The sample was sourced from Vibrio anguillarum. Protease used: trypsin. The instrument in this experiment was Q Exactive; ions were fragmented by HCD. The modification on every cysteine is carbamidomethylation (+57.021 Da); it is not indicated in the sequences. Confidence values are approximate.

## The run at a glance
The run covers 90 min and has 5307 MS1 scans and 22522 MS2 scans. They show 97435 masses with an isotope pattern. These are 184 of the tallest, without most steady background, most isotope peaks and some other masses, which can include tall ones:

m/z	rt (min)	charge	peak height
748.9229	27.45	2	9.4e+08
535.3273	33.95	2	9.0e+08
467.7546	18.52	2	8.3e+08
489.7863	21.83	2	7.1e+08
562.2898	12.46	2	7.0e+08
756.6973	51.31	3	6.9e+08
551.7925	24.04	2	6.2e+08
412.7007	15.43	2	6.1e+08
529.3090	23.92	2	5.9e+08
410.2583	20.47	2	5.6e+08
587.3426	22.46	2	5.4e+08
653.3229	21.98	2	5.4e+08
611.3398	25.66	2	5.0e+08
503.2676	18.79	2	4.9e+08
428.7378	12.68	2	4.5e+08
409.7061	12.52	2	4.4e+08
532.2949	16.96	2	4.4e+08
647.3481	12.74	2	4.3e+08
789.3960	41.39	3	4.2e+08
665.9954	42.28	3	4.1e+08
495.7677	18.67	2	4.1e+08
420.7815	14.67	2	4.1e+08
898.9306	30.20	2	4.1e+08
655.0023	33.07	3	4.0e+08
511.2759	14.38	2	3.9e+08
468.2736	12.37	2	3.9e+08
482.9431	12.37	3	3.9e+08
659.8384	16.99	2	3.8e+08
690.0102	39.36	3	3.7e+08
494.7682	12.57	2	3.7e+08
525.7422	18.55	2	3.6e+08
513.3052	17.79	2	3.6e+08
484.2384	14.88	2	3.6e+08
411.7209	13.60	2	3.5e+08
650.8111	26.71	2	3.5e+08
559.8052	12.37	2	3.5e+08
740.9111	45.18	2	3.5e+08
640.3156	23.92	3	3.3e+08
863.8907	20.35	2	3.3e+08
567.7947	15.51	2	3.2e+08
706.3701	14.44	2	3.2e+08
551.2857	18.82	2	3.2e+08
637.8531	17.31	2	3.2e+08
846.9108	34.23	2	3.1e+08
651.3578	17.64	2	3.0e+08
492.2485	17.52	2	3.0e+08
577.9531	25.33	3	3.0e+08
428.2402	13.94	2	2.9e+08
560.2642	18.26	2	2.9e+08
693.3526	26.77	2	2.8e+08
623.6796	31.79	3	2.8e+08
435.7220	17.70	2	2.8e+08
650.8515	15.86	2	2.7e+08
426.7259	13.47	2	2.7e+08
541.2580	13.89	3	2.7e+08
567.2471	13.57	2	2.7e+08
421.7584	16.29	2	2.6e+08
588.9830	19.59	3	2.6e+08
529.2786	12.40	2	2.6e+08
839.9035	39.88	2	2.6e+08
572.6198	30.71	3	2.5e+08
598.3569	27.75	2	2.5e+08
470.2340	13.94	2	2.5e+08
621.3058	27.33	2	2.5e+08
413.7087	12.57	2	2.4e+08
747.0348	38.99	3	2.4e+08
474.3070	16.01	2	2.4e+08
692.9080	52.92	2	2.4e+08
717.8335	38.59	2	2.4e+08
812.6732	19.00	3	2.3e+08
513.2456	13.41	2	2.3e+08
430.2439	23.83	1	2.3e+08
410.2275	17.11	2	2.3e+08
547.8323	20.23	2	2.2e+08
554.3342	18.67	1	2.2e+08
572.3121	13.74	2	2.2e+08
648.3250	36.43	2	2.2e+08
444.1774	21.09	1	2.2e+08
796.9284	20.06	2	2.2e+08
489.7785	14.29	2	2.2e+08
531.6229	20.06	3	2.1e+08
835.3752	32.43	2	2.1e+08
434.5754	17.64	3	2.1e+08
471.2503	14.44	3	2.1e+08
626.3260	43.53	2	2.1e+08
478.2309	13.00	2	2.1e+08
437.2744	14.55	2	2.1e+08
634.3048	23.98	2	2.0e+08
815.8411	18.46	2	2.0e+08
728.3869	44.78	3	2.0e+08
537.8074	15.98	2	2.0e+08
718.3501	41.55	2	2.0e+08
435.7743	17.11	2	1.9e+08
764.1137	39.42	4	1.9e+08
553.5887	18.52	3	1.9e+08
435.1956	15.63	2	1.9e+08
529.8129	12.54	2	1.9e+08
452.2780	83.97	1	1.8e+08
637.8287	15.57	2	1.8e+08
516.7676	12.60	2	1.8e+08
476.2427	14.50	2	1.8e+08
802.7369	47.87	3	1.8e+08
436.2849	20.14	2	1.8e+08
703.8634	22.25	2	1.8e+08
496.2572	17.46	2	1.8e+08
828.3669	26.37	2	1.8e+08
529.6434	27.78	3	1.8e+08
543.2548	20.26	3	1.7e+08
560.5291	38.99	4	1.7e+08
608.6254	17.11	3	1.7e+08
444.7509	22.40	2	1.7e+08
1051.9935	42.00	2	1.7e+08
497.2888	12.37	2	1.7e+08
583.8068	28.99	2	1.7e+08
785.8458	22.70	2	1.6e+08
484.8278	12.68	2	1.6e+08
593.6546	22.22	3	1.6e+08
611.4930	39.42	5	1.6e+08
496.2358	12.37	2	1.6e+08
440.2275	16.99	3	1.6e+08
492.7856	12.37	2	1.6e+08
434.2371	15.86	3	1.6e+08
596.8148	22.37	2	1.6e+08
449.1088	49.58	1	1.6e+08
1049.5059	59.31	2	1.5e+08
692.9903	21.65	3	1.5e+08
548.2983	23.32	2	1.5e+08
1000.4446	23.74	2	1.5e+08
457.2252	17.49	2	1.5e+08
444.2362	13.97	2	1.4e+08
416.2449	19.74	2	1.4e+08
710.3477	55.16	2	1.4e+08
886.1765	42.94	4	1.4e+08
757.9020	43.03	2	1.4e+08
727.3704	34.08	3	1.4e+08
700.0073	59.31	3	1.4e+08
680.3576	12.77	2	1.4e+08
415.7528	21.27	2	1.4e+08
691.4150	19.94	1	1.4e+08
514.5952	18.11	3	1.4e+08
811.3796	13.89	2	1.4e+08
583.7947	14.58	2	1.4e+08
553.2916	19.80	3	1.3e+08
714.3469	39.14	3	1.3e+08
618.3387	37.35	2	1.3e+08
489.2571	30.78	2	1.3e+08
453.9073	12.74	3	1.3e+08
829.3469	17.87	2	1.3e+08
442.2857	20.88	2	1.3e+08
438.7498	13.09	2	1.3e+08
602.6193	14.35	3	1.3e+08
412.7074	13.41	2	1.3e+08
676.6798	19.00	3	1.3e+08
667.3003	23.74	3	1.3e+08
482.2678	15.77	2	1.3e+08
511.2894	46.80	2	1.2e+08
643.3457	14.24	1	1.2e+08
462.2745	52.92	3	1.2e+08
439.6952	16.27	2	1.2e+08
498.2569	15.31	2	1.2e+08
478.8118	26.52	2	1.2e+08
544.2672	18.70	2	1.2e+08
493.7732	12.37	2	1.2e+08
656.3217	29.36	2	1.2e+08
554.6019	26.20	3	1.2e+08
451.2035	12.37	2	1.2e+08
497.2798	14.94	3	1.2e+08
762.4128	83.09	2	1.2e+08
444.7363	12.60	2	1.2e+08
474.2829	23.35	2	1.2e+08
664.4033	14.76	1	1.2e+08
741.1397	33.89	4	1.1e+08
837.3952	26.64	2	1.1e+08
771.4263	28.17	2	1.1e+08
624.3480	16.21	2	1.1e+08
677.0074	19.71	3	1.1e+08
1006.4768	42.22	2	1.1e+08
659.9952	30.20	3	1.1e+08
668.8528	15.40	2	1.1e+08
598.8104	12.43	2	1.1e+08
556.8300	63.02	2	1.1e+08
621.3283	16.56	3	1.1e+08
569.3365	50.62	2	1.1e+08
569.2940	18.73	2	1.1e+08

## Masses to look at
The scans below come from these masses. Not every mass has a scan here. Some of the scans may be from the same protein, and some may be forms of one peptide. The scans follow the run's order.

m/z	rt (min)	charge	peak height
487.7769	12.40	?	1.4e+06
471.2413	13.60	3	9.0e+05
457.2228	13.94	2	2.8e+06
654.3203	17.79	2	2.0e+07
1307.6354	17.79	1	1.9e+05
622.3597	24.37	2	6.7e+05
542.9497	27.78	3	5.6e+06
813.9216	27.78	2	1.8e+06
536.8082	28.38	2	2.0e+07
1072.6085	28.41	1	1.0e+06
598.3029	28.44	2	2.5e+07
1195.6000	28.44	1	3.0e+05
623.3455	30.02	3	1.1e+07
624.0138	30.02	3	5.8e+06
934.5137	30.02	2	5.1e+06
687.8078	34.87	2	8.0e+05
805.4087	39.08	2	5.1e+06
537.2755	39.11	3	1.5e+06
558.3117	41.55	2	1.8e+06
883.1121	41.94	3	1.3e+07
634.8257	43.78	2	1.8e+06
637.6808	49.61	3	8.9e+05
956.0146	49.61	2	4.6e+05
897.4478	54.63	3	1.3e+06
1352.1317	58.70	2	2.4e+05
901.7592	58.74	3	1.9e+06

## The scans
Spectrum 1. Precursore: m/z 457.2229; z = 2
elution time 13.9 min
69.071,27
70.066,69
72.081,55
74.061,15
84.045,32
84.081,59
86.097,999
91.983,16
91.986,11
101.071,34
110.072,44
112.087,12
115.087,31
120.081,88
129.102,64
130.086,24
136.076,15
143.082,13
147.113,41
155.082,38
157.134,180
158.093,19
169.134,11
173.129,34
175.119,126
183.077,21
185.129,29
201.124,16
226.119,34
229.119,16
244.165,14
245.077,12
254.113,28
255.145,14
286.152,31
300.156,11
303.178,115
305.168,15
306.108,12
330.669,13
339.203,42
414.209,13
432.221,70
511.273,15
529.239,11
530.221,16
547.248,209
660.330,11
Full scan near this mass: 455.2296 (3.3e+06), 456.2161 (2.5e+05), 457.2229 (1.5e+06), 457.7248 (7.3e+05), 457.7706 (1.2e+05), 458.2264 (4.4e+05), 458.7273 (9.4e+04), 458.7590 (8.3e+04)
Candidate sequences:
  (pyro)-QAAIDEQR | 0.99
Explained peaks: 84.045 [a_1]; 86.097 [imm(L/I)]; 101.071 [imm(Q)]; 112.087 [imm(R-NH3)]; 115.087 [internal AA-CO]; 143.082 [internal AA]; 155.082 [a_2]; 157.134 [internal AI-CO]; 158.093 [y_1-NH3]; 175.119 [y_1]; 183.077 [b_2]; 185.129 [internal AI]; 201.124 [internal ID-CO]; 226.119 [a_3]; 229.119 [internal ID]; 245.077 [internal DE]; 254.113 [b_3]; 286.152 [y_2-NH3]; 300.156 [internal AID]; 303.178 [y_2]; 330.669 [y_5^2]; 414.209 [y_3-H2O]; 432.221 [y_3]; 529.239 [y_4-H2O]; 530.221 [y_4-NH3]; 547.248 [y_4]; 660.330 [y_5]

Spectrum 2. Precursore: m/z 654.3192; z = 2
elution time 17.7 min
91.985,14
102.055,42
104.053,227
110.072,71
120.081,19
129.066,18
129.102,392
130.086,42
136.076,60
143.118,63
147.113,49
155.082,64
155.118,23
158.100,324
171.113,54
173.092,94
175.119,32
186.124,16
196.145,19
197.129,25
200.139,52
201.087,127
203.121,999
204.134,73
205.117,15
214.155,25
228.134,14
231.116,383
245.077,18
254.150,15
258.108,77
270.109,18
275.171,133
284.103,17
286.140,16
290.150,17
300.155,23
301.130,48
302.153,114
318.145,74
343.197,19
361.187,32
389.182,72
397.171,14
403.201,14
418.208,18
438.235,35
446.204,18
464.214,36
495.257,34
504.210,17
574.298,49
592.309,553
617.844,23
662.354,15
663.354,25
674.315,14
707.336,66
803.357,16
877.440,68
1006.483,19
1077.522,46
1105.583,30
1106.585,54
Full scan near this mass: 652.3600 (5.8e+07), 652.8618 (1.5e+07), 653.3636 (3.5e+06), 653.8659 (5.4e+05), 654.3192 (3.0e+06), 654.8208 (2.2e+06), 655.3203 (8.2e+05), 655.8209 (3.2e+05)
Candidate sequences:
  MVAEGIDPGYAGK | 0.99
Explained peaks: 102.055 [imm(E)]; 104.053 [imm(M)]; 129.066 [internal AG]; 129.102 [y_1-H2O]; 130.086 [y_1-NH3]; 136.076 [imm(Y)]; 143.118 [internal VA-CO]; 147.113 [y_1]; 155.082 [internal PG]; 171.113 [internal VA]; 173.092 [internal AE-CO]; 186.124 [y_2-H2O]; 201.087 [internal AE]; 203.121 [a_2]; 204.134 [y_2]; 231.116 [b_2]; 258.108 [internal AEG]; 270.109 [internal DPG]; 275.171 [y_3]; 286.140 [internal GID]; 300.155 [internal VAE]; 302.153 [b_3]; 318.145 [internal PGY]; 389.182 [internal PGYA]; 438.235 [y_4]; 446.204 [internal PGYAG]; 495.257 [y_5]; 592.309 [y_6]; 707.336 [y_7]; 877.440 [y_9]; 1006.483 [y_10]; 1077.522 [y_11]

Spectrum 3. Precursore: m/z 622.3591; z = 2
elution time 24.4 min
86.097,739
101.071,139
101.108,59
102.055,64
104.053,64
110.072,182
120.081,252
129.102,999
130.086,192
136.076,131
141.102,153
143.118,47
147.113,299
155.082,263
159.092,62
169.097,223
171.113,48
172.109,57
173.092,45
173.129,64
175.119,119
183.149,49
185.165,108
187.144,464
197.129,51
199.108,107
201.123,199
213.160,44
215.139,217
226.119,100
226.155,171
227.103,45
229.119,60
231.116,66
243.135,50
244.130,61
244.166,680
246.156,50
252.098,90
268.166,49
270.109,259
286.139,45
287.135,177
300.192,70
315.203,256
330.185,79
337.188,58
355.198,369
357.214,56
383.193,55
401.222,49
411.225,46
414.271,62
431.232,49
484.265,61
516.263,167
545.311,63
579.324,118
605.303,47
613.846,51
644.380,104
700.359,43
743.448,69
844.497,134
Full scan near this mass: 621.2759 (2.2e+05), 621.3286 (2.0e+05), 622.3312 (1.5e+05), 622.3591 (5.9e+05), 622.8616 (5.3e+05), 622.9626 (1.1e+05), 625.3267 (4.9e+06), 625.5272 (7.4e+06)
Candidate sequences:
  (carb)-KDITVVMVAPK | 0.90
Explained peaks: 86.097 [imm(L/I)]; 101.108 [imm(K)]; 104.053 [imm(M)]; 129.102 [y_1-H2O]; 130.086 [y_1-NH3]; 147.113 [y_1]; 172.109 [b_1]; 226.155 [y_2-H2O]; 244.166 [y_2]; 268.166 [internal VAP]; 270.109 [b_2-NH3]; 287.135 [b_2]; 300.192 [internal TVV]; 315.203 [y_3]; 330.185 [internal VVM]; 383.193 [b_3-NH3]; 401.222 [internal VMVA]; 414.271 [y_4]; 431.232 [internal TVVM]; 545.311 [y_5]; 613.846 [precursor-NH3^2]; 644.380 [y_6]; 743.448 [y_7]; 844.497 [y_8]

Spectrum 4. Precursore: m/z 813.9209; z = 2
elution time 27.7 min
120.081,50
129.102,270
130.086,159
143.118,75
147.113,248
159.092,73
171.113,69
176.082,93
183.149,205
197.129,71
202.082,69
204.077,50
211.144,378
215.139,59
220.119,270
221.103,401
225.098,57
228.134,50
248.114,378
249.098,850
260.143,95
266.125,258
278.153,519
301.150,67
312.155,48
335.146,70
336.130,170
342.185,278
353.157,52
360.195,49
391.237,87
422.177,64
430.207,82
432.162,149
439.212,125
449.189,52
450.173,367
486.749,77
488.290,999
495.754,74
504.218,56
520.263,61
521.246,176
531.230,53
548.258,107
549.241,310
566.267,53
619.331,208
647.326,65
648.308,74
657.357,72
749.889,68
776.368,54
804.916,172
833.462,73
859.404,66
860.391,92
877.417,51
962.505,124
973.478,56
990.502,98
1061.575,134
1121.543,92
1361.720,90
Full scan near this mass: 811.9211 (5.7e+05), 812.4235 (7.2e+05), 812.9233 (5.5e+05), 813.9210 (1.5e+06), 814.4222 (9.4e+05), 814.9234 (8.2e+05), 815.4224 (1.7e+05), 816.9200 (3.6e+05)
Candidate sequences:
  QHSNVVETIMPLMK | 0.99
Explained peaks: 129.102 [y_1-H2O]; 130.086 [y_1-NH3]; 147.113 [y_1]; 183.149 [internal PL-CO]; 197.129 [internal TI-H2O]; 202.082 [internal SN]; 211.144 [internal PL]; 215.139 [internal TI]; 225.098 [internal HS]; 248.114 [b_2-H2O]; 249.098 [b_2-NH3]; 260.143 [y_2-H2O]; 266.125 [b_2]; 278.153 [y_2]; 301.150 [internal SNV]; 335.146 [b_3-H2O]; 336.130 [b_3-NH3]; 342.185 [internal IMP]; 353.157 [b_3]; 391.237 [y_3]; 439.212 [b_8-H2O^2]; 449.189 [b_4-H2O]; 450.173 [b_4-NH3]; 488.290 [y_4]; 495.754 [b_9-H2O^2]; 548.258 [b_5-H2O]; 549.241 [b_5-NH3]; 566.267 [b_5]; 619.331 [y_5]; 647.326 [b_6-H2O]; 648.308 [b_6-NH3]; 749.889 [y_13^2]; 776.368 [b_7-H2O]; 804.916 [precursor-H2O^2]; 833.462 [y_7]; 877.417 [b_8-H2O]; 962.505 [y_8]; 990.502 [b_9-H2O]; 1061.575 [y_9]; 1121.543 [b_10-H2O]; 1361.720 [y_12]

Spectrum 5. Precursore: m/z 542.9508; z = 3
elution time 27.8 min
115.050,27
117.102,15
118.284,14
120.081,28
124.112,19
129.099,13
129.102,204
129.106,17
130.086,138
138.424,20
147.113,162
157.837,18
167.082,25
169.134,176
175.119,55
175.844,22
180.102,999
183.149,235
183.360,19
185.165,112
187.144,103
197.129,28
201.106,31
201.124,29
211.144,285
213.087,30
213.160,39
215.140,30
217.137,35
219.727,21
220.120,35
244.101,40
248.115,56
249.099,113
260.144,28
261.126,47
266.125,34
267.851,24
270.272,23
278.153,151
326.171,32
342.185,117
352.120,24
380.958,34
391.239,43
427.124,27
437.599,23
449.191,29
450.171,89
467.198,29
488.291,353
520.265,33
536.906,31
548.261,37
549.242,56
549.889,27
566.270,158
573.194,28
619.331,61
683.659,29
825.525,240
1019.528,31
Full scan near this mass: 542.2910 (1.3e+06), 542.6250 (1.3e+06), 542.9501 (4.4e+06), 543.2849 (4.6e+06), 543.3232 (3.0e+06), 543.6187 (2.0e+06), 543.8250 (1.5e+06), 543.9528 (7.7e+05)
Same neutral mass as scan 4, in a different charge state and at about the same time. Shared peaks include scan 4's b_2, b_5, y_1, y_2, y_3, y_4 and y_5.
Candidate sequences:
  QHSNVVETIMPLMK | 0.99
Explained peaks: 129.102 [y_1-H2O]; 130.086 [y_1-NH3]; 147.113 [y_1]; 248.115 [b_2-H2O]; 249.099 [b_2-NH3]; 260.144 [y_2-H2O]; 261.126 [y_2-NH3]; 266.125 [b_2]; 278.153 [y_2]; 342.185 [internal IMP]; 391.239 [y_3]; 449.191 [b_4-H2O]; 450.171 [b_4-NH3]; 467.198 [b_4]; 488.291 [y_4]; 548.261 [b_5-H2O]; 549.242 [b_5-NH3]; 566.270 [b_5]; 619.331 [y_5]

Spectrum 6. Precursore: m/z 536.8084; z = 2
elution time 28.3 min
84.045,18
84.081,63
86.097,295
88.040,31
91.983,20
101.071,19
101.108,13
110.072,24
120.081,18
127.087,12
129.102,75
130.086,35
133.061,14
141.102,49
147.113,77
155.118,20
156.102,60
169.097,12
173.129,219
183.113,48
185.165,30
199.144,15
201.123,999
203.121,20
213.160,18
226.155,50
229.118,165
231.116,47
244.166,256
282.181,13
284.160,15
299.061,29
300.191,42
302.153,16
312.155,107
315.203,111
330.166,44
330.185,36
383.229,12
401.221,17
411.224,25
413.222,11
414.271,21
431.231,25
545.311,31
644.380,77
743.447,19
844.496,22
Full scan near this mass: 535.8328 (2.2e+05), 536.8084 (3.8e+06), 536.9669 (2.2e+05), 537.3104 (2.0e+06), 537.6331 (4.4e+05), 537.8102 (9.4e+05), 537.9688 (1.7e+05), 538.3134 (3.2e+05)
Compared with scan 3, this peptide measures about 171.10 Da lighter. The peaks in common include that scan's y_1, y_2, y_3, y_4, y_5, y_6, y_7 and y_8.
Candidate sequences:
  DITVVMVAPK | 0.99
Explained peaks: 84.081 [imm(K-NH3)]; 86.097 [imm(L/I)]; 88.040 [a_1]; 101.108 [imm(K)]; 129.102 [y_1-H2O]; 130.086 [y_1-NH3]; 141.102 [internal AP-CO]; 147.113 [y_1]; 169.097 [internal AP]; 199.144 [internal VV]; 201.123 [a_2]; 203.121 [internal VM-CO]; 226.155 [y_2-H2O]; 229.118 [b_2]; 231.116 [internal VM]; 244.166 [y_2]; 282.181 [internal TVV-H2O]; 300.191 [internal TVV]; 302.153 [internal MVA]; 312.155 [b_3-H2O]; 315.203 [y_3]; 330.166 [b_3]; 330.185 [internal VVM]; 401.221 [internal VMVA]; 411.224 [b_4-H2O]; 414.271 [y_4]; 431.231 [internal TVVM]; 545.311 [y_5]; 644.380 [y_6]; 743.447 [y_7]; 844.496 [y_8]

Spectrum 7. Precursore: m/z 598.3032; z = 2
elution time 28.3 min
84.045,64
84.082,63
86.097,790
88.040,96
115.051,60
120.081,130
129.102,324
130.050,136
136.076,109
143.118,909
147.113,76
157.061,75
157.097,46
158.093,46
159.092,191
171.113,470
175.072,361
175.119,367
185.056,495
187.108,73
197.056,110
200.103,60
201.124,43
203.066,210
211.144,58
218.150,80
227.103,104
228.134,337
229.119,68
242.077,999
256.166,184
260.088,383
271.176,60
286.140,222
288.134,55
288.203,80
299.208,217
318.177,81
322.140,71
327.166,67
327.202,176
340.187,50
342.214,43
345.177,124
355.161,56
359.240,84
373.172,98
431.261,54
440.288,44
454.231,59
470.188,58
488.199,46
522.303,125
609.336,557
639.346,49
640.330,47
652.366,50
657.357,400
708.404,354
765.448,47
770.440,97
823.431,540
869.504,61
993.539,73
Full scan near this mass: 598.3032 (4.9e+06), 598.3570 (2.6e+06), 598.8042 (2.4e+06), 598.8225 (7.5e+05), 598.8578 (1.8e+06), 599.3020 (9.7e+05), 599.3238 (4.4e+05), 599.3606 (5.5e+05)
Candidate sequences:
  DSGLDVSYALR | 0.99
Explained peaks: 86.097 [imm(L/I)]; 88.040 [a_1]; 136.076 [imm(Y)]; 158.093 [y_1-NH3]; 175.072 [a_2]; 175.119 [y_1]; 185.056 [b_2-H2O]; 187.108 [internal VS]; 201.124 [internal LD-CO]; 203.066 [b_2]; 229.119 [internal LD]; 242.077 [b_3-H2O]; 260.088 [b_3]; 271.176 [y_2-NH3]; 286.140 [internal GLD]; 288.203 [y_2]; 322.140 [internal SYA]; 342.214 [y_3-NH3]; 345.177 [a_4]; 355.161 [b_4-H2O]; 359.240 [y_3]; 373.172 [b_4]; 470.188 [b_5-H2O]; 488.199 [b_5]; 522.303 [y_4]; 609.336 [y_5]; 708.404 [y_6]; 823.431 [y_7]; 993.539 [y_9]
Likely interfering peptide: AVGVVIPELNGK, 2+, precursor 598.36. Ions: 147.113 [y_1]; 171.113 [b_2]; 228.134 [b_3]; 318.177 [y_3]; 327.202 [b_4]; 431.261 [y_4]; 657.357 [y_6]; 765.448 [b_8]; 770.440 [y_7]; 869.504 [y_8]

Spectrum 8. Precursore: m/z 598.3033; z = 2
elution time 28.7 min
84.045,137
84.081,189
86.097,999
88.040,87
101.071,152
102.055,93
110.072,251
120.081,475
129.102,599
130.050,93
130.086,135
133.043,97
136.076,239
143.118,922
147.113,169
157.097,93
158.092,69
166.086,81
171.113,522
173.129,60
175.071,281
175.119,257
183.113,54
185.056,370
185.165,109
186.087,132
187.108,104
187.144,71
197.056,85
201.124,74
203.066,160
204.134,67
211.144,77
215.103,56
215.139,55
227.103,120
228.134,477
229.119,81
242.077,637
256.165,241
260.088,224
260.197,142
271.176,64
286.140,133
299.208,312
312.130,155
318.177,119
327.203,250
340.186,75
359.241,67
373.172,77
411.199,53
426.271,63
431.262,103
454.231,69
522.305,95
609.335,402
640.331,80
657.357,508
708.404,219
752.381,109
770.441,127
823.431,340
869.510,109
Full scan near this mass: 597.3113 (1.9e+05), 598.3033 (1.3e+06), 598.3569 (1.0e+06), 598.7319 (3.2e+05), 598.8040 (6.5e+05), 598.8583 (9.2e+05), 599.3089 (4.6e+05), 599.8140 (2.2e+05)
Same precursor as scan 7 and at about the same time. Recurring here: that scan's b_3, b_4, y_1, y_3, y_4, y_5, y_6 and y_7.
Candidate sequences:
  DSGLDVSYALR | 0.99
Explained peaks: 86.097 [imm(L/I)]; 88.040 [a_1]; 136.076 [imm(Y)]; 158.092 [y_1-NH3]; 175.071 [a_2]; 175.119 [y_1]; 185.056 [b_2-H2O]; 203.066 [b_2]; 242.077 [b_3-H2O]; 260.088 [b_3]; 271.176 [y_2-NH3]; 286.140 [internal GLD]; 359.241 [y_3]; 373.172 [b_4]; 522.305 [y_4]; 609.335 [y_5]; 708.404 [y_6]; 823.431 [y_7]
Likely interfering peptide: AVGVVIPELNGK, 2+, precursor 598.36. Ions: 147.113 [y_1]; 171.113 [b_2]; 204.134 [y_2]; 228.134 [b_3]; 318.177 [y_3]; 327.203 [b_4]; 426.271 [b_5]; 431.262 [y_4]; 657.357 [y_6]; 770.441 [y_7]; 869.510 [y_8]

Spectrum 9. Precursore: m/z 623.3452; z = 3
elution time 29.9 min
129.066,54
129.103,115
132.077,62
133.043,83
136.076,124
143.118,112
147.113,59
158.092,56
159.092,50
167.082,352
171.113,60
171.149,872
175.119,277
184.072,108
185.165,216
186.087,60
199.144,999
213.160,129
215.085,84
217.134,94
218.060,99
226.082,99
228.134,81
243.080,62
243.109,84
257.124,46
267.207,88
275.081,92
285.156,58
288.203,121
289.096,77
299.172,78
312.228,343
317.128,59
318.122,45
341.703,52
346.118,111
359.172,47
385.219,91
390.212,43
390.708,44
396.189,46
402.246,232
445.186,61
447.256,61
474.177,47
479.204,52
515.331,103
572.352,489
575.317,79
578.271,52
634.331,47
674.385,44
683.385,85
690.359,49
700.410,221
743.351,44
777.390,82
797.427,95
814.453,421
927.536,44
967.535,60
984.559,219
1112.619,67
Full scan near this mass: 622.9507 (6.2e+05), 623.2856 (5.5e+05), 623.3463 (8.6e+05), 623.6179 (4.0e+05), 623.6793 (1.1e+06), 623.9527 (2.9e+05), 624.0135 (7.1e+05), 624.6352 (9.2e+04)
Candidate sequences:
  VVIVGCGAQGLNQGLNLR | 0.99
Explained peaks: 129.066 [internal GA]; 133.043 [imm(C(cam))]; 143.118 [internal GL-CO]; 158.092 [y_1-NH3]; 171.113 [internal GL]; 171.149 [a_2]; 175.119 [y_1]; 185.165 [internal VI-CO]; 186.087 [internal QG]; 199.144 [b_2]; 213.160 [internal VI]; 218.060 [internal GC]; 228.134 [internal LN]; 243.109 [internal NQ]; 257.124 [internal GAQ]; 275.081 [internal GCG]; 285.156 [internal GLN]; 288.203 [y_2]; 289.096 [internal CGA]; 299.172 [internal QGL]; 312.228 [b_3]; 317.128 [internal VGC]; 346.118 [internal GCGA]; 385.219 [y_3-NH3]; 402.246 [y_3]; 515.331 [y_4]; 572.352 [y_5]; 683.385 [y_6-NH3]; 700.410 [y_6]; 797.427 [y_7-NH3]; 814.453 [y_7]; 927.536 [y_8]; 967.535 [y_9-NH3]; 984.559 [y_9]; 1112.619 [y_10]

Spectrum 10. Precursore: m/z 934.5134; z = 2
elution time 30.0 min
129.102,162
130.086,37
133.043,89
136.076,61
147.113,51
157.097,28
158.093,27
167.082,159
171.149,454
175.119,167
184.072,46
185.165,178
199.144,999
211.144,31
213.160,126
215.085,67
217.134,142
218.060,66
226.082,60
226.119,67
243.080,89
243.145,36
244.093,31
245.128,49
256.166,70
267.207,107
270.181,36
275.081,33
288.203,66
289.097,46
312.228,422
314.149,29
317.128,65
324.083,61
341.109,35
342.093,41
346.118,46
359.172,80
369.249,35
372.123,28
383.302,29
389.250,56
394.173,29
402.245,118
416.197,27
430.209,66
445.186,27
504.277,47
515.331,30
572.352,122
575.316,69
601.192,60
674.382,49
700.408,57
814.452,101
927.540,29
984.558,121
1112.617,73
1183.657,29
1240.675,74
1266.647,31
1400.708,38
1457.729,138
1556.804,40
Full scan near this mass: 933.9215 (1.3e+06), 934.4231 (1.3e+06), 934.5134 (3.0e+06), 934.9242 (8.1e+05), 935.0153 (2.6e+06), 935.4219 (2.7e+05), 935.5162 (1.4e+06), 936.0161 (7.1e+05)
The same neutral mass as scan 9, at another charge and at about the same time. Recurring here: that scan's y_3, y_4, y_5, y_6, y_7, y_8, y_9 and y_10.
Candidate sequences:
  VVIVGCGAQGLNQGLNLR | 0.99
Explained peaks: 129.102 [internal VG-CO]; 133.043 [imm(C(cam))]; 157.097 [internal VG]; 158.093 [y_1-NH3]; 171.149 [a_2]; 175.119 [y_1]; 185.165 [internal VI-CO]; 199.144 [b_2]; 213.160 [internal VI]; 218.060 [internal GC]; 270.181 [internal IVG]; 275.081 [internal GCG]; 288.203 [y_2]; 289.097 [internal CGA]; 312.228 [b_3]; 317.128 [internal VGC]; 346.118 [internal GCGA]; 369.249 [internal VIVG]; 402.245 [y_3]; 430.209 [internal IVGC]; 515.331 [y_4]; 572.352 [y_5]; 700.408 [y_6]; 814.452 [y_7]; 927.540 [y_8]; 984.558 [y_9]; 1112.617 [y_10]; 1183.657 [y_11]; 1240.675 [y_12]; 1400.708 [y_13]; 1457.729 [y_14]; 1556.804 [y_15]

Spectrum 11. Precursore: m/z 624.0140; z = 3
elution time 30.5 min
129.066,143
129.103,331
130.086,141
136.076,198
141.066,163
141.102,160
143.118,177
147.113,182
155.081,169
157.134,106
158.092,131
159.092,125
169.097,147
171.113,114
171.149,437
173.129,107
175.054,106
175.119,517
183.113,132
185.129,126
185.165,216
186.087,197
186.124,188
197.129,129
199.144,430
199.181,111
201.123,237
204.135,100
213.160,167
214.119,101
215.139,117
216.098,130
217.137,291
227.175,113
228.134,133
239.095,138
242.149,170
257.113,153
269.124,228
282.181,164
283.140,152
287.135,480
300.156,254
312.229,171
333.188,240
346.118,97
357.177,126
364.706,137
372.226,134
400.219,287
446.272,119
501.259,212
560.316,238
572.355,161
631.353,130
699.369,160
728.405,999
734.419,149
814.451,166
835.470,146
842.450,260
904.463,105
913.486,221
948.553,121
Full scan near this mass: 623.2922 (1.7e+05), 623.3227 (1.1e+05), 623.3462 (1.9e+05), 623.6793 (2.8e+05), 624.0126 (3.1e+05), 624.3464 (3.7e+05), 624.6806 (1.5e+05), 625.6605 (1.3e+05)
Candidate sequences:
  VVIVGCGAQGLNQGLNLR isolated at M+2 | 0.65
Explained peaks: 158.092 [y_1-NH3]; 171.149 [a_2]; 175.119 [y_1]; 199.144 [b_2]; 312.229 [b_3]; 572.355 [y_5]; 814.451 [y_7]

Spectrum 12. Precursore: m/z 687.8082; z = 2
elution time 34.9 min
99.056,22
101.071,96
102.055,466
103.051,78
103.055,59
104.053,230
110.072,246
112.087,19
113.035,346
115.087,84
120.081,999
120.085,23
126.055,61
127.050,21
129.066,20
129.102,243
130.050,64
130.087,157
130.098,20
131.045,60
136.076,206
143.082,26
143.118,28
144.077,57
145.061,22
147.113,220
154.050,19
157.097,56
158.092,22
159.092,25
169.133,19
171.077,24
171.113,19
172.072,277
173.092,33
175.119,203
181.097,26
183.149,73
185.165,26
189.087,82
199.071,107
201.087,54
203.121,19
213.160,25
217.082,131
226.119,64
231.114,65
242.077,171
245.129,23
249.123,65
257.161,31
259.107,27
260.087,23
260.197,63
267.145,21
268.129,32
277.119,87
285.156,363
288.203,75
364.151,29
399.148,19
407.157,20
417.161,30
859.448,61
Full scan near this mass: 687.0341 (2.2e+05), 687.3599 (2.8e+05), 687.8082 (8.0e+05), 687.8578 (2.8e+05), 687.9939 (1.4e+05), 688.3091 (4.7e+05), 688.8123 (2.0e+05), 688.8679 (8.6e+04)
Candidate sequences: none found

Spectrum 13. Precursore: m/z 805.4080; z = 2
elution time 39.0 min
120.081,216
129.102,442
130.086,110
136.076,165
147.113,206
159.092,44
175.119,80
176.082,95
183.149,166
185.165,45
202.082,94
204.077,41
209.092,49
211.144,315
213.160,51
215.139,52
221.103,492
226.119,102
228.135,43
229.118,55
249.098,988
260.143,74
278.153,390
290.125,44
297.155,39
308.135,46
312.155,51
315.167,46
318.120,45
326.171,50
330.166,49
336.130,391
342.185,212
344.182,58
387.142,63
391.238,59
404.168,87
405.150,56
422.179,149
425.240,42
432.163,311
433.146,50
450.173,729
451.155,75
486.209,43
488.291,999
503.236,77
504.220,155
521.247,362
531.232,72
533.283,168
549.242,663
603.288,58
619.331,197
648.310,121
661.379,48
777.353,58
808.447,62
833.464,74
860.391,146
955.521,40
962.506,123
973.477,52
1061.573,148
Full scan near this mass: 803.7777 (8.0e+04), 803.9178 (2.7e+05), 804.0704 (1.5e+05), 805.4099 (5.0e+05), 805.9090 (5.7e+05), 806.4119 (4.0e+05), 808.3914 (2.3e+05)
Relative to scan 4, this peptide measures about 17.03 Da lighter. The peaks in common include scan 4's y_1, y_2, y_3, y_4, y_5, y_7, y_8 and y_9. Shifted by that mass: that scan's b_2 to 249.098, b_3 to 336.130, b_5 to 549.242.
Candidate sequences:
  (pyro)-QHSNVVETIMPLMK | 0.99
Explained peaks: 129.102 [y_1-H2O]; 130.086 [y_1-NH3]; 147.113 [y_1]; 183.149 [internal PL-CO]; 202.082 [internal SN]; 211.144 [internal PL]; 215.139 [internal TI]; 221.103 [a_2]; 229.118 [internal VE]; 249.098 [b_2]; 260.143 [y_2-H2O]; 278.153 [y_2]; 308.135 [a_3]; 312.155 [internal VET-H2O]; 318.120 [b_3-H2O]; 326.171 [internal ETI-H2O]; 330.166 [internal VET]; 336.130 [b_3]; 342.185 [internal IMP]; 344.182 [internal ETI]; 391.238 [y_3]; 422.179 [a_4]; 432.163 [b_4-H2O]; 433.146 [b_4-NH3]; 450.173 [b_4]; 488.291 [y_4]; 521.247 [a_5]; 531.232 [b_5-H2O]; 549.242 [b_5]; 619.331 [y_5]; 648.310 [b_6]; 777.353 [b_7]; 833.464 [y_7]; 860.391 [b_8-H2O]; 962.506 [y_8]; 973.477 [b_9-H2O]; 1061.573 [y_9]

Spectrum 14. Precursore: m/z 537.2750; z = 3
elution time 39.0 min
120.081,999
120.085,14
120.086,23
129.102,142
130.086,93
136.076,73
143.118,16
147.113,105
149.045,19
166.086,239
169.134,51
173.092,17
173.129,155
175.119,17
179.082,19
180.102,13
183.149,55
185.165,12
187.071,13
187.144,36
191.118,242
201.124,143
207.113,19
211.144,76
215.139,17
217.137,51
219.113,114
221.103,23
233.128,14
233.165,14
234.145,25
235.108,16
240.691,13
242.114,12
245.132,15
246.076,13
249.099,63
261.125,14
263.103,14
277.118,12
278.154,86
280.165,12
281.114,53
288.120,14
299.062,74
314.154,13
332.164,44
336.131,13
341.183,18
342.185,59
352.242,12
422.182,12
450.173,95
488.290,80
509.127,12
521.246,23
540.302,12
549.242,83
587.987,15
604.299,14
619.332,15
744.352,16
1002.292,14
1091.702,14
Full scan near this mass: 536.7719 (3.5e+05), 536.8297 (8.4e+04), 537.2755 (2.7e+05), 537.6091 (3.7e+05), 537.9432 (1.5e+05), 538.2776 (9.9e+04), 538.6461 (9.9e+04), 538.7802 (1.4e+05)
The same neutral mass as scan 13, in a different charge state and at about the same time. Recurring here: scan 13's b_2, b_3, b_4, b_5, y_1, y_2, y_4 and y_5.
Candidate sequences:
  (pyro)-QHSNVVETIMPLMK | 0.99
Explained peaks: 129.102 [y_1-H2O]; 130.086 [y_1-NH3]; 147.113 [y_1]; 221.103 [a_2]; 249.099 [b_2]; 261.125 [y_2-NH3]; 278.154 [y_2]; 336.131 [b_3]; 422.182 [a_4]; 450.173 [b_4]; 488.290 [y_4]; 521.246 [a_5]; 549.242 [b_5]; 619.332 [y_5]

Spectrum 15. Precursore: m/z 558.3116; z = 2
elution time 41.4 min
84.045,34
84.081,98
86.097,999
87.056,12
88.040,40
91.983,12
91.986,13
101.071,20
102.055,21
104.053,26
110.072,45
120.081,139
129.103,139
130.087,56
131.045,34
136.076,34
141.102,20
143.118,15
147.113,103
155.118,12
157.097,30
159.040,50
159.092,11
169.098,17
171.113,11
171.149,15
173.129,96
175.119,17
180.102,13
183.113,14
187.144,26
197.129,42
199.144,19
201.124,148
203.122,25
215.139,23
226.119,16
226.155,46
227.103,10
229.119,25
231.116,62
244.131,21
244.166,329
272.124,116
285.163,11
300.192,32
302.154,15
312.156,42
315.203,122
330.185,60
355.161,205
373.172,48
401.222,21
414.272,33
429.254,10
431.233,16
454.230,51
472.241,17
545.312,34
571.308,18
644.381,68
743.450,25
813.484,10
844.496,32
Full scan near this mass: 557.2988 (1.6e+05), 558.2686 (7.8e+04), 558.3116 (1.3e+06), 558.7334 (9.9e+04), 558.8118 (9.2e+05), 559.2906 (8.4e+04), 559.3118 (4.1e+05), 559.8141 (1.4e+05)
Relative to scan 6, the neutral mass is about 43.01 Da heavier. The peaks in common include scan 6's y_1, y_2, y_3, y_4, y_5, y_6, y_7 and y_8. Shifted by that mass: scan 6's b_2 to 272.124, b_3 to 373.172.
Candidate sequences:
  (carb)-DITVVMVAPK | 0.90
Explained peaks: 84.081 [imm(K-NH3)]; 86.097 [imm(L/I)]; 88.040 [imm(D)]; 104.053 [imm(M)]; 129.103 [y_1-H2O]; 130.087 [y_1-NH3]; 131.045 [a_1]; 141.102 [internal AP-CO]; 143.118 [internal VA-CO]; 147.113 [y_1]; 159.040 [b_1]; 169.098 [internal AP]; 171.113 [internal VA]; 171.149 [internal VV-CO]; 173.129 [internal TV-CO]; 183.113 [internal TV-H2O]; 187.144 [internal IT-CO]; 197.129 [internal IT-H2O]; 199.144 [internal VV]; 201.124 [internal TV]; 203.122 [internal VM-CO]; 215.139 [internal IT]; 226.155 [y_2-H2O]; 231.116 [internal VM]; 244.131 [a_2]; 244.166 [y_2]; 272.124 [b_2]; 300.192 [internal TVV]; 302.154 [internal MVA]; 315.203 [y_3]; 330.185 [internal VVM]; 355.161 [b_3-H2O]; 373.172 [b_3]; 401.222 [internal VMVA]; 414.272 [y_4]; 429.254 [internal VVMV]; 431.233 [internal TVVM]; 454.230 [b_4-H2O]; 472.241 [b_4]; 545.312 [y_5]; 571.308 [b_5]; 644.381 [y_6]; 743.450 [y_7]; 844.496 [y_8]

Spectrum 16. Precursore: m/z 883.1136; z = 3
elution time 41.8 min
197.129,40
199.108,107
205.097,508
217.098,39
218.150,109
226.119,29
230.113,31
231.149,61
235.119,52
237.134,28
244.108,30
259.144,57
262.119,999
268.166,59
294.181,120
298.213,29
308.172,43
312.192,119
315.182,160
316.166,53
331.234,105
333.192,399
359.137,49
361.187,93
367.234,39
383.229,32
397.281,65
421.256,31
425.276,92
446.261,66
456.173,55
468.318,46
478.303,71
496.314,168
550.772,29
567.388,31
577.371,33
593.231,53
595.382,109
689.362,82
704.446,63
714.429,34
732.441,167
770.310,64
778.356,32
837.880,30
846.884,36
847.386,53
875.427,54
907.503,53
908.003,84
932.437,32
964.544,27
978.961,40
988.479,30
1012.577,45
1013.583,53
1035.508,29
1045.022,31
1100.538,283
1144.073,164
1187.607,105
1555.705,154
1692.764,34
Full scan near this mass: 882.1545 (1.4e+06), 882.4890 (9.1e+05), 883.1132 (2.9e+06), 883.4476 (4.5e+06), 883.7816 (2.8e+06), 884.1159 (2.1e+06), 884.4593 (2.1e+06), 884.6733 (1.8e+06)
Candidate sequences:
  GFGVPTLLAVHPENDPQGEGWDIAK | 0.99
Explained peaks: 197.129 [internal VP]; 199.108 [internal PT]; 205.097 [b_2]; 218.150 [y_2]; 226.119 [internal PQ]; 235.119 [internal HP]; 237.134 [internal VH]; 244.108 [b_3-H2O]; 262.119 [b_3]; 294.181 [internal PTL-H2O]; 298.213 [internal LLA]; 308.172 [internal AVH]; 312.192 [internal PTL]; 331.234 [y_3]; 333.192 [a_4]; 359.137 [internal GWD]; 361.187 [b_4]; 397.281 [internal LLAV]; 421.256 [internal LAVH]; 425.276 [internal PTLL]; 446.261 [y_4]; 456.173 [internal PEND]; 496.314 [internal PTLLA]; 550.772 [y_10^2]; 595.382 [internal PTLLAV]; 689.362 [y_6]; 778.356 [y_14^2]; 837.880 [y_15-H2O^2]; 846.884 [y_15^2]; 847.386 [y_15^2 isotope]; 875.427 [y_8]; 988.479 [y_18^2]; 1045.022 [y_19^2]; 1100.538 [y_10]; 1144.073 [y_21^2]; 1555.705 [y_14]; 1692.764 [y_15]

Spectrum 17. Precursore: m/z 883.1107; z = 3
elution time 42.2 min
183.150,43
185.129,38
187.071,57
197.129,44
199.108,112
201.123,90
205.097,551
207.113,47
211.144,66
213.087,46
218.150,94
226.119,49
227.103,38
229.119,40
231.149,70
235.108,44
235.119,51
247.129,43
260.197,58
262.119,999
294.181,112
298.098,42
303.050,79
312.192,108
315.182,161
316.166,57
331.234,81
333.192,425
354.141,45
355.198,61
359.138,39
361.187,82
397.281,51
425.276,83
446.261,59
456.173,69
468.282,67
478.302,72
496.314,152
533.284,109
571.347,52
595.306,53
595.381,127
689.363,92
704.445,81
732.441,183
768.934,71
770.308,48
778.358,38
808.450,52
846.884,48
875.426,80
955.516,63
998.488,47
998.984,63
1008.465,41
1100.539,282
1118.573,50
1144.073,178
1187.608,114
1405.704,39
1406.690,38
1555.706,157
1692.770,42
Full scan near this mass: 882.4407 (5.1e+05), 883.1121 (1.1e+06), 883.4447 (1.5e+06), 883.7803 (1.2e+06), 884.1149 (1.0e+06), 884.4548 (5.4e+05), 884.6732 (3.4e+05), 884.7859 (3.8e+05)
Same precursor as scan 16 and at about the same time. Shared peaks include scan 16's y_6, y_8, y_10, y_14, y_14^2, y_15, y_15^2 and y_21^2.
Candidate sequences:
  GFGVPTLLAVHPENDPQGEGWDIAK | 0.90
Explained peaks: 185.129 [internal LA]; 187.071 [internal GE]; 197.129 [internal VP]; 199.108 [internal PT]; 201.123 [y_2-NH3]; 205.097 [b_2]; 213.087 [internal DP]; 218.150 [y_2]; 226.119 [internal PQ]; 227.103 [internal PE]; 229.119 [internal DI]; 235.119 [internal HP]; 262.119 [b_3]; 294.181 [internal PTL-H2O]; 312.192 [internal PTL]; 331.234 [y_3]; 333.192 [a_4]; 355.198 [internal GVPT]; 359.138 [internal GWD]; 361.187 [b_4]; 397.281 [internal LLAV]; 425.276 [internal PTLL]; 446.261 [y_4]; 456.173 [internal PEND]; 496.314 [internal PTLLA]; 595.381 [internal PTLLAV]; 689.363 [y_6]; 778.358 [y_14^2]; 846.884 [y_15^2]; 875.426 [y_8]; 1100.539 [y_10]; 1144.073 [y_21^2]; 1555.706 [y_14]; 1692.770 [y_15]

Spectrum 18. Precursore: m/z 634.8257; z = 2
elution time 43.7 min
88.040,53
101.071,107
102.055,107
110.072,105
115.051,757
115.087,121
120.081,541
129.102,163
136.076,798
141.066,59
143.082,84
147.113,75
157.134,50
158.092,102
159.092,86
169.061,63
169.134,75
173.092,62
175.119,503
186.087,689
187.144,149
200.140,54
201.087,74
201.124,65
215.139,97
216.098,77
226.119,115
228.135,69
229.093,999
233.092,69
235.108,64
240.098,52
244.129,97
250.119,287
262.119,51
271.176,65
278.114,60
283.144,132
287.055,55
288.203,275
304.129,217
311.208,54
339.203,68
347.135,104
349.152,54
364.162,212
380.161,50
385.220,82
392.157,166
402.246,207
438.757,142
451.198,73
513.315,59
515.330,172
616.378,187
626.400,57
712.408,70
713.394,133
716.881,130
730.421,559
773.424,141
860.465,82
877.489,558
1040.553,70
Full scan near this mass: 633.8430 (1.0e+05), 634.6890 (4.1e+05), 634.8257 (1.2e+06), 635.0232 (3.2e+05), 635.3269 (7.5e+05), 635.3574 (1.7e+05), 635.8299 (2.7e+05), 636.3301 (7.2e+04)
Candidate sequences:
  (carb)-ANYFNTLNLR | 0.90
Explained peaks: 115.051 [b_1]; 120.081 [imm(F)]; 136.076 [imm(Y)]; 158.092 [y_1-NH3]; 175.119 [y_1]; 187.144 [internal TL-CO]; 200.140 [internal LN-CO]; 215.139 [internal TL]; 216.098 [internal NT]; 228.135 [internal LN]; 229.093 [b_2]; 250.119 [internal NY-CO]; 262.119 [internal FN]; 271.176 [y_2-NH3]; 278.114 [internal NY]; 288.203 [y_2]; 364.162 [a_3]; 385.220 [y_3-NH3]; 392.157 [b_3]; 402.246 [y_3]; 515.330 [y_4]; 616.378 [y_5]; 712.408 [y_6-H2O]; 713.394 [y_6-NH3]; 730.421 [y_6]; 860.465 [y_7-NH3]; 877.489 [y_7]; 1040.553 [y_8]

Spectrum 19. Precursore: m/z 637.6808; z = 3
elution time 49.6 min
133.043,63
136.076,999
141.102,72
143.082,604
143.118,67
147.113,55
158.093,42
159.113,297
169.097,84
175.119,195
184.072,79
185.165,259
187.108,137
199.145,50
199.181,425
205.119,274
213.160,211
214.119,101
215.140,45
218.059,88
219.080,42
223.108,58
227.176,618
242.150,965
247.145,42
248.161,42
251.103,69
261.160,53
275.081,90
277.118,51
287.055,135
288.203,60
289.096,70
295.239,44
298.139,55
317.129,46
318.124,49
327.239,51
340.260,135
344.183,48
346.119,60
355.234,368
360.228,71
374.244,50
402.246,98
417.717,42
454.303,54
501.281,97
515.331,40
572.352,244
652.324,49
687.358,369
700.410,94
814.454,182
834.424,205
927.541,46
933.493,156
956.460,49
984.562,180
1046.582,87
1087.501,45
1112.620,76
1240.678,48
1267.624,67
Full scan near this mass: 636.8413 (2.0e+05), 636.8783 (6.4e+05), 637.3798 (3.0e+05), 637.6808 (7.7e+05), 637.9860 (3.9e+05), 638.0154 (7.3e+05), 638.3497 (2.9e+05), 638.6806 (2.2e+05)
Against scan 9, the neutral mass is about 43.01 Da heavier. Shared peaks include scan 9's y_3, y_4, y_5, y_6, y_7, y_8, y_9 and y_10. Moved by the same mass: scan 9's b_2 to 242.150, b_3 to 355.234.
Candidate sequences:
  (carb)-VVIVGCGAQGLNQGLNLR | 0.90
Explained peaks: 133.043 [imm(C(cam))]; 143.082 [b_1]; 158.093 [y_1-NH3]; 175.119 [y_1]; 242.150 [b_2]; 275.081 [internal GCG]; 288.203 [y_2]; 289.096 [internal CGA]; 317.129 [internal VGC]; 327.239 [a_3]; 346.119 [internal GCGA]; 355.234 [b_3]; 402.246 [y_3]; 454.303 [b_4]; 515.331 [y_4]; 572.352 [y_5]; 700.410 [y_6]; 814.454 [y_7]; 927.541 [y_8]; 984.562 [y_9]; 1112.620 [y_10]; 1240.678 [y_12]

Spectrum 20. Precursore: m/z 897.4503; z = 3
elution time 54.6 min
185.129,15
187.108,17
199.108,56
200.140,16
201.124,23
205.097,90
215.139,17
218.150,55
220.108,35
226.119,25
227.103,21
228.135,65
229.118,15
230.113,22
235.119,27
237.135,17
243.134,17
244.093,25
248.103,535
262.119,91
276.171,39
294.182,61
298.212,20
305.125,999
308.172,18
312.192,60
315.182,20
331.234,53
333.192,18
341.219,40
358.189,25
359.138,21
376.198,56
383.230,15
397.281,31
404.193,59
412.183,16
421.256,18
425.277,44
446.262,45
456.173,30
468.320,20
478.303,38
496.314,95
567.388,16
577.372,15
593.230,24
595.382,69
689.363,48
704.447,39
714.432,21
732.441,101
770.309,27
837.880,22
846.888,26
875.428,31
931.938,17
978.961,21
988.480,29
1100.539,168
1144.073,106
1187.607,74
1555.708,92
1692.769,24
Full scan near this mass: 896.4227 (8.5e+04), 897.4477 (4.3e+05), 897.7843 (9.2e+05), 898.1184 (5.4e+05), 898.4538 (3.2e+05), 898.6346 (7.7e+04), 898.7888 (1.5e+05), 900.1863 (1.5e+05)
Compared with scan 16, the neutral mass is about 43.01 Da heavier. Recurring here: that scan's y_6, y_8, y_10, y_14, y_15, y_15^2, y_18^2 and y_21^2. Moved by the same mass: scan 16's b_2 to 248.103, b_3 to 305.125, b_4 to 404.193.
Candidate sequences:
  (carb)-GFGVPTLLAVHPENDPQGEGWDIAK | 0.80
Explained peaks: 185.129 [internal LA]; 199.108 [internal PT]; 200.140 [y_2-H2O]; 201.124 [y_2-NH3]; 205.097 [internal FG]; 215.139 [internal TL]; 218.150 [y_2]; 220.108 [a_2]; 226.119 [internal PQ]; 227.103 [internal PE]; 229.118 [internal DI]; 235.119 [internal HP]; 237.135 [internal VH]; 244.093 [internal EN]; 248.103 [b_2]; 294.182 [internal PTL-H2O]; 298.212 [internal LLA]; 305.125 [b_3]; 308.172 [internal AVH]; 312.192 [internal PTL]; 331.234 [y_3]; 359.138 [internal GWD]; 376.198 [a_4]; 397.281 [internal LLAV]; 404.193 [b_4]; 412.183 [internal PQGE]; 421.256 [internal LAVH]; 425.277 [internal PTLL]; 446.262 [y_4]; 456.173 [internal PEND]; 496.314 [internal PTLLA]; 595.382 [internal PTLLAV]; 689.363 [y_6]; 837.880 [y_15-H2O^2]; 846.888 [y_15^2]; 875.428 [y_8]; 931.938 [y_17^2]; 988.480 [y_18^2]; 1100.539 [y_10]; 1144.073 [y_21^2]; 1555.708 [y_14]; 1692.769 [y_15]

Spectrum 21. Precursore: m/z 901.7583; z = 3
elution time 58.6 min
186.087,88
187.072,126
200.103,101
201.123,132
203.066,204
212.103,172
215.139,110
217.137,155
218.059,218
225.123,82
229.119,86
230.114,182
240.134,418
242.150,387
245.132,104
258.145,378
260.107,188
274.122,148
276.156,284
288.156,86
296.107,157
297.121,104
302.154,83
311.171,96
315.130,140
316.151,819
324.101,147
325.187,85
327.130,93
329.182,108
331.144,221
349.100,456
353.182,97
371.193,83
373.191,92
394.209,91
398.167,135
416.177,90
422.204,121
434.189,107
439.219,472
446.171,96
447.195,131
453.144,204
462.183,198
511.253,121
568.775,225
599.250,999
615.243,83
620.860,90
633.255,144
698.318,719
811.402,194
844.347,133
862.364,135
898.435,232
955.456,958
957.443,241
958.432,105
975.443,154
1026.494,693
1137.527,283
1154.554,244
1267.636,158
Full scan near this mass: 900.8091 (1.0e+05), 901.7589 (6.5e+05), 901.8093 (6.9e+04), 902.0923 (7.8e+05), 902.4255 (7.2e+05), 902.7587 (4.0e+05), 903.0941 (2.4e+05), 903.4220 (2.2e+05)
Candidate sequences:
  SDLMGEQTILCGMLQAGSIVCYEK | 0.99
Explained peaks: 187.072 [internal GE]; 200.103 [internal QA]; 201.123 [internal SI]; 203.066 [b_2]; 212.103 [internal QT-H2O]; 215.139 [internal TI]; 217.137 [internal LM-CO]; 218.059 [internal CG]; 229.119 [internal DL]; 230.114 [internal QT]; 242.150 [internal LQ]; 245.132 [internal LM]; 258.145 [y_2-H2O]; 260.107 [internal VC]; 274.122 [internal LC]; 276.156 [y_2]; 288.156 [a_3]; 296.107 [internal CY-CO]; 297.121 [internal GEQ-H2O]; 302.154 [internal LMG]; 315.130 [internal GEQ]; 316.151 [b_3]; 324.101 [internal CY]; 329.182 [internal AGSI]; 331.144 [internal LCG]; 349.100 [internal CGM]; 373.191 [internal MLQ]; 416.177 [internal GEQT]; 439.219 [y_3]; 446.171 [internal MGEQ]; 447.195 [b_4]; 453.144 [internal CYE]; 462.183 [internal LCGM]; 568.775 [y_10-H2O^2]; 599.250 [y_4]; 615.243 [b_6-H2O]; 633.255 [b_6]; 698.318 [y_5]; 811.402 [y_6]; 844.347 [b_8-H2O]; 862.364 [b_8]; 898.435 [y_7]; 955.456 [y_8]; 957.443 [b_9-H2O]; 975.443 [b_9]; 1026.494 [y_9]; 1137.527 [y_10-NH3]; 1154.554 [y_10]; 1267.636 [y_11]

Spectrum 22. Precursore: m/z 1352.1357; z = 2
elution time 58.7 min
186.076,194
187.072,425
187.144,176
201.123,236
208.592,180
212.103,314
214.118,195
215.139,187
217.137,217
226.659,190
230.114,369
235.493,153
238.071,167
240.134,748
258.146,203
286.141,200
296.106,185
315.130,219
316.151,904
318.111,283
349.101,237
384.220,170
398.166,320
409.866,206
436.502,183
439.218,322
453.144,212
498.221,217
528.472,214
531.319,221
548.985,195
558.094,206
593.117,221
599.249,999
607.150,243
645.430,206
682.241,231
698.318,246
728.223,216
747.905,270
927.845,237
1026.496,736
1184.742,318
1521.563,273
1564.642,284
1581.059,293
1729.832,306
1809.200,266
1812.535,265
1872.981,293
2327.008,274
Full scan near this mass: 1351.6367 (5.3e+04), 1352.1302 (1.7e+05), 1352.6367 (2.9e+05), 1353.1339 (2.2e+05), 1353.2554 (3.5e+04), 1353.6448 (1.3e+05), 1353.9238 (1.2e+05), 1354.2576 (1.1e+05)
The same neutral mass as scan 21, at another charge and at about the same time. The peaks in common include scan 21's b_3, y_3, y_4, y_5 and y_9.
Candidate sequences:
  SDLMGEQTILCGMLQAGSIVCYEK | 0.60
Explained peaks: 258.146 [y_2-H2O]; 315.130 [internal GEQ]; 316.151 [b_3]; 318.111 [internal MGE]; 349.101 [internal CGM]; 439.218 [y_3]; 453.144 [internal CYE]; 599.249 [y_4]; 698.318 [y_5]; 1026.496 [y_9]

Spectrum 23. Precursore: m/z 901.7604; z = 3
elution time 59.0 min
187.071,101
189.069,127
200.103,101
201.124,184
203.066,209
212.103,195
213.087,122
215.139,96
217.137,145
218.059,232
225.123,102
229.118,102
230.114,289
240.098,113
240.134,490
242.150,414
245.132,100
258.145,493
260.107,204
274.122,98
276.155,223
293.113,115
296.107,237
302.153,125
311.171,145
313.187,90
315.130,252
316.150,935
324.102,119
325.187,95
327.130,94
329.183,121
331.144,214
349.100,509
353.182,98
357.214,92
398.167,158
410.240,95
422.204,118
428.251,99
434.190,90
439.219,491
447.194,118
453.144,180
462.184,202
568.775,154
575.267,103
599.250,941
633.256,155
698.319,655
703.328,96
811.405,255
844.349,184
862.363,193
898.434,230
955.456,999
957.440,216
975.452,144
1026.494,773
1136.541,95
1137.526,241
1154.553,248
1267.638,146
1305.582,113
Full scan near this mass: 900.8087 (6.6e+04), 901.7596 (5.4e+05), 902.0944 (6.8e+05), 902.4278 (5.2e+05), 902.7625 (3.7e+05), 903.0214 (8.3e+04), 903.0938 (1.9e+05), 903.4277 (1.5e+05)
The same precursor as scan 21 and at about the same time. The peaks in common include scan 21's y_4, y_5, y_6, y_7, y_8, y_9, y_10 and y_11.
Candidate sequences:
  SDLMGEQTILCGMLQAGSIVCYEK | 0.99
Explained peaks: 187.071 [internal GE]; 189.069 [internal MG]; 200.103 [internal QA]; 201.124 [internal SI]; 203.066 [b_2]; 212.103 [internal QT-H2O]; 215.139 [internal TI]; 217.137 [internal LM-CO]; 218.059 [internal CG]; 229.118 [internal DL]; 230.114 [internal QT]; 242.150 [internal LQ]; 245.132 [internal LM]; 258.145 [y_2-H2O]; 260.107 [internal VC]; 274.122 [internal LC]; 276.155 [y_2]; 293.113 [internal YE]; 296.107 [internal CY-CO]; 302.153 [internal LMG]; 313.187 [internal LQA]; 315.130 [internal GEQ]; 316.150 [b_3]; 324.102 [internal CY]; 329.183 [internal AGSI]; 331.144 [internal LCG]; 349.100 [internal CGM]; 357.214 [internal GSIV]; 439.219 [y_3]; 447.194 [b_4]; 453.144 [internal CYE]; 462.184 [internal LCGM]; 568.775 [y_10-H2O^2]; 599.250 [y_4]; 633.256 [b_6]; 698.319 [y_5]; 811.405 [y_6]; 844.349 [b_8-H2O]; 862.363 [b_8]; 898.434 [y_7]; 955.456 [y_8]; 957.440 [b_9-H2O]; 975.452 [b_9]; 1026.494 [y_9]; 1136.541 [y_10-H2O]; 1137.526 [y_10-NH3]; 1154.553 [y_10]; 1267.638 [y_11]; 1305.582 [b_12]

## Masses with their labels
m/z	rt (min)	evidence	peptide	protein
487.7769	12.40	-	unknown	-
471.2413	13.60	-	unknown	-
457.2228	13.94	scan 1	(pyro)-QAAIDEQR	ilvC
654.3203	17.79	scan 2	MVAEGIDPGYAGK	ilvC
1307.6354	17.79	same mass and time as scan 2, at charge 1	MVAEGIDPGYAGK	ilvC
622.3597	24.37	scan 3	(carb)-KDITVVMVAPK	ilvC
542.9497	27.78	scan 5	QHSNVVETIMPLMK	ilvC
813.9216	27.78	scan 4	QHSNVVETIMPLMK	ilvC
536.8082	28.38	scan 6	DITVVMVAPK	ilvC
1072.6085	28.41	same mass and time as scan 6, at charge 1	DITVVMVAPK	ilvC
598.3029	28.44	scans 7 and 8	DSGLDVSYALR	ilvC
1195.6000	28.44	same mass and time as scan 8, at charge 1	DSGLDVSYALR	ilvC
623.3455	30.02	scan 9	VVIVGCGAQGLNQGLNLR	ilvC
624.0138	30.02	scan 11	VVIVGCGAQGLNQGLNLR isolated at M+2 (uncertain)	ilvC, if the peptide is right
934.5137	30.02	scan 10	VVIVGCGAQGLNQGLNLR	ilvC
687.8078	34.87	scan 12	unknown	-
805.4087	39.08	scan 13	(pyro)-QHSNVVETIMPLMK	ilvC
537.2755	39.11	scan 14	(pyro)-QHSNVVETIMPLMK	ilvC
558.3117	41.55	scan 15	(carb)-DITVVMVAPK	ilvC
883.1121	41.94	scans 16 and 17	GFGVPTLLAVHPENDPQGEGWDIAK	ilvC
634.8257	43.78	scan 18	(carb)-ANYFNTLNLR	ilvC
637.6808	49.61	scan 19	(carb)-VVIVGCGAQGLNQGLNLR	ilvC
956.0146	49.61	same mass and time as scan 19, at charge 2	(carb)-VVIVGCGAQGLNQGLNLR	ilvC
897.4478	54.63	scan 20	(carb)-GFGVPTLLAVHPENDPQGEGWDIAK (uncertain)	ilvC, if the peptide is right
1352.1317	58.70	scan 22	SDLMGEQTILCGMLQAGSIVCYEK (uncertain)	ilvC, if the peptide is right
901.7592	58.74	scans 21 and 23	SDLMGEQTILCGMLQAGSIVCYEK	ilvC

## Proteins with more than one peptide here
- Scans 1, 2, 3, 4, 5, 6, 7, 8, 9, 10, 13, 14, 15, 16, 17, 18, 19, 21 and 23: 10 peptides of Ketol-acid reductoisomerase (NADP(+)) (ilvC, A0ABR9Z3U1). These scans cover residues 2-11, 40-76, 110-123, 145-155, 168-192 and 216-252 of its 494 residues. Scans 11, 20 and 22 may belong here too.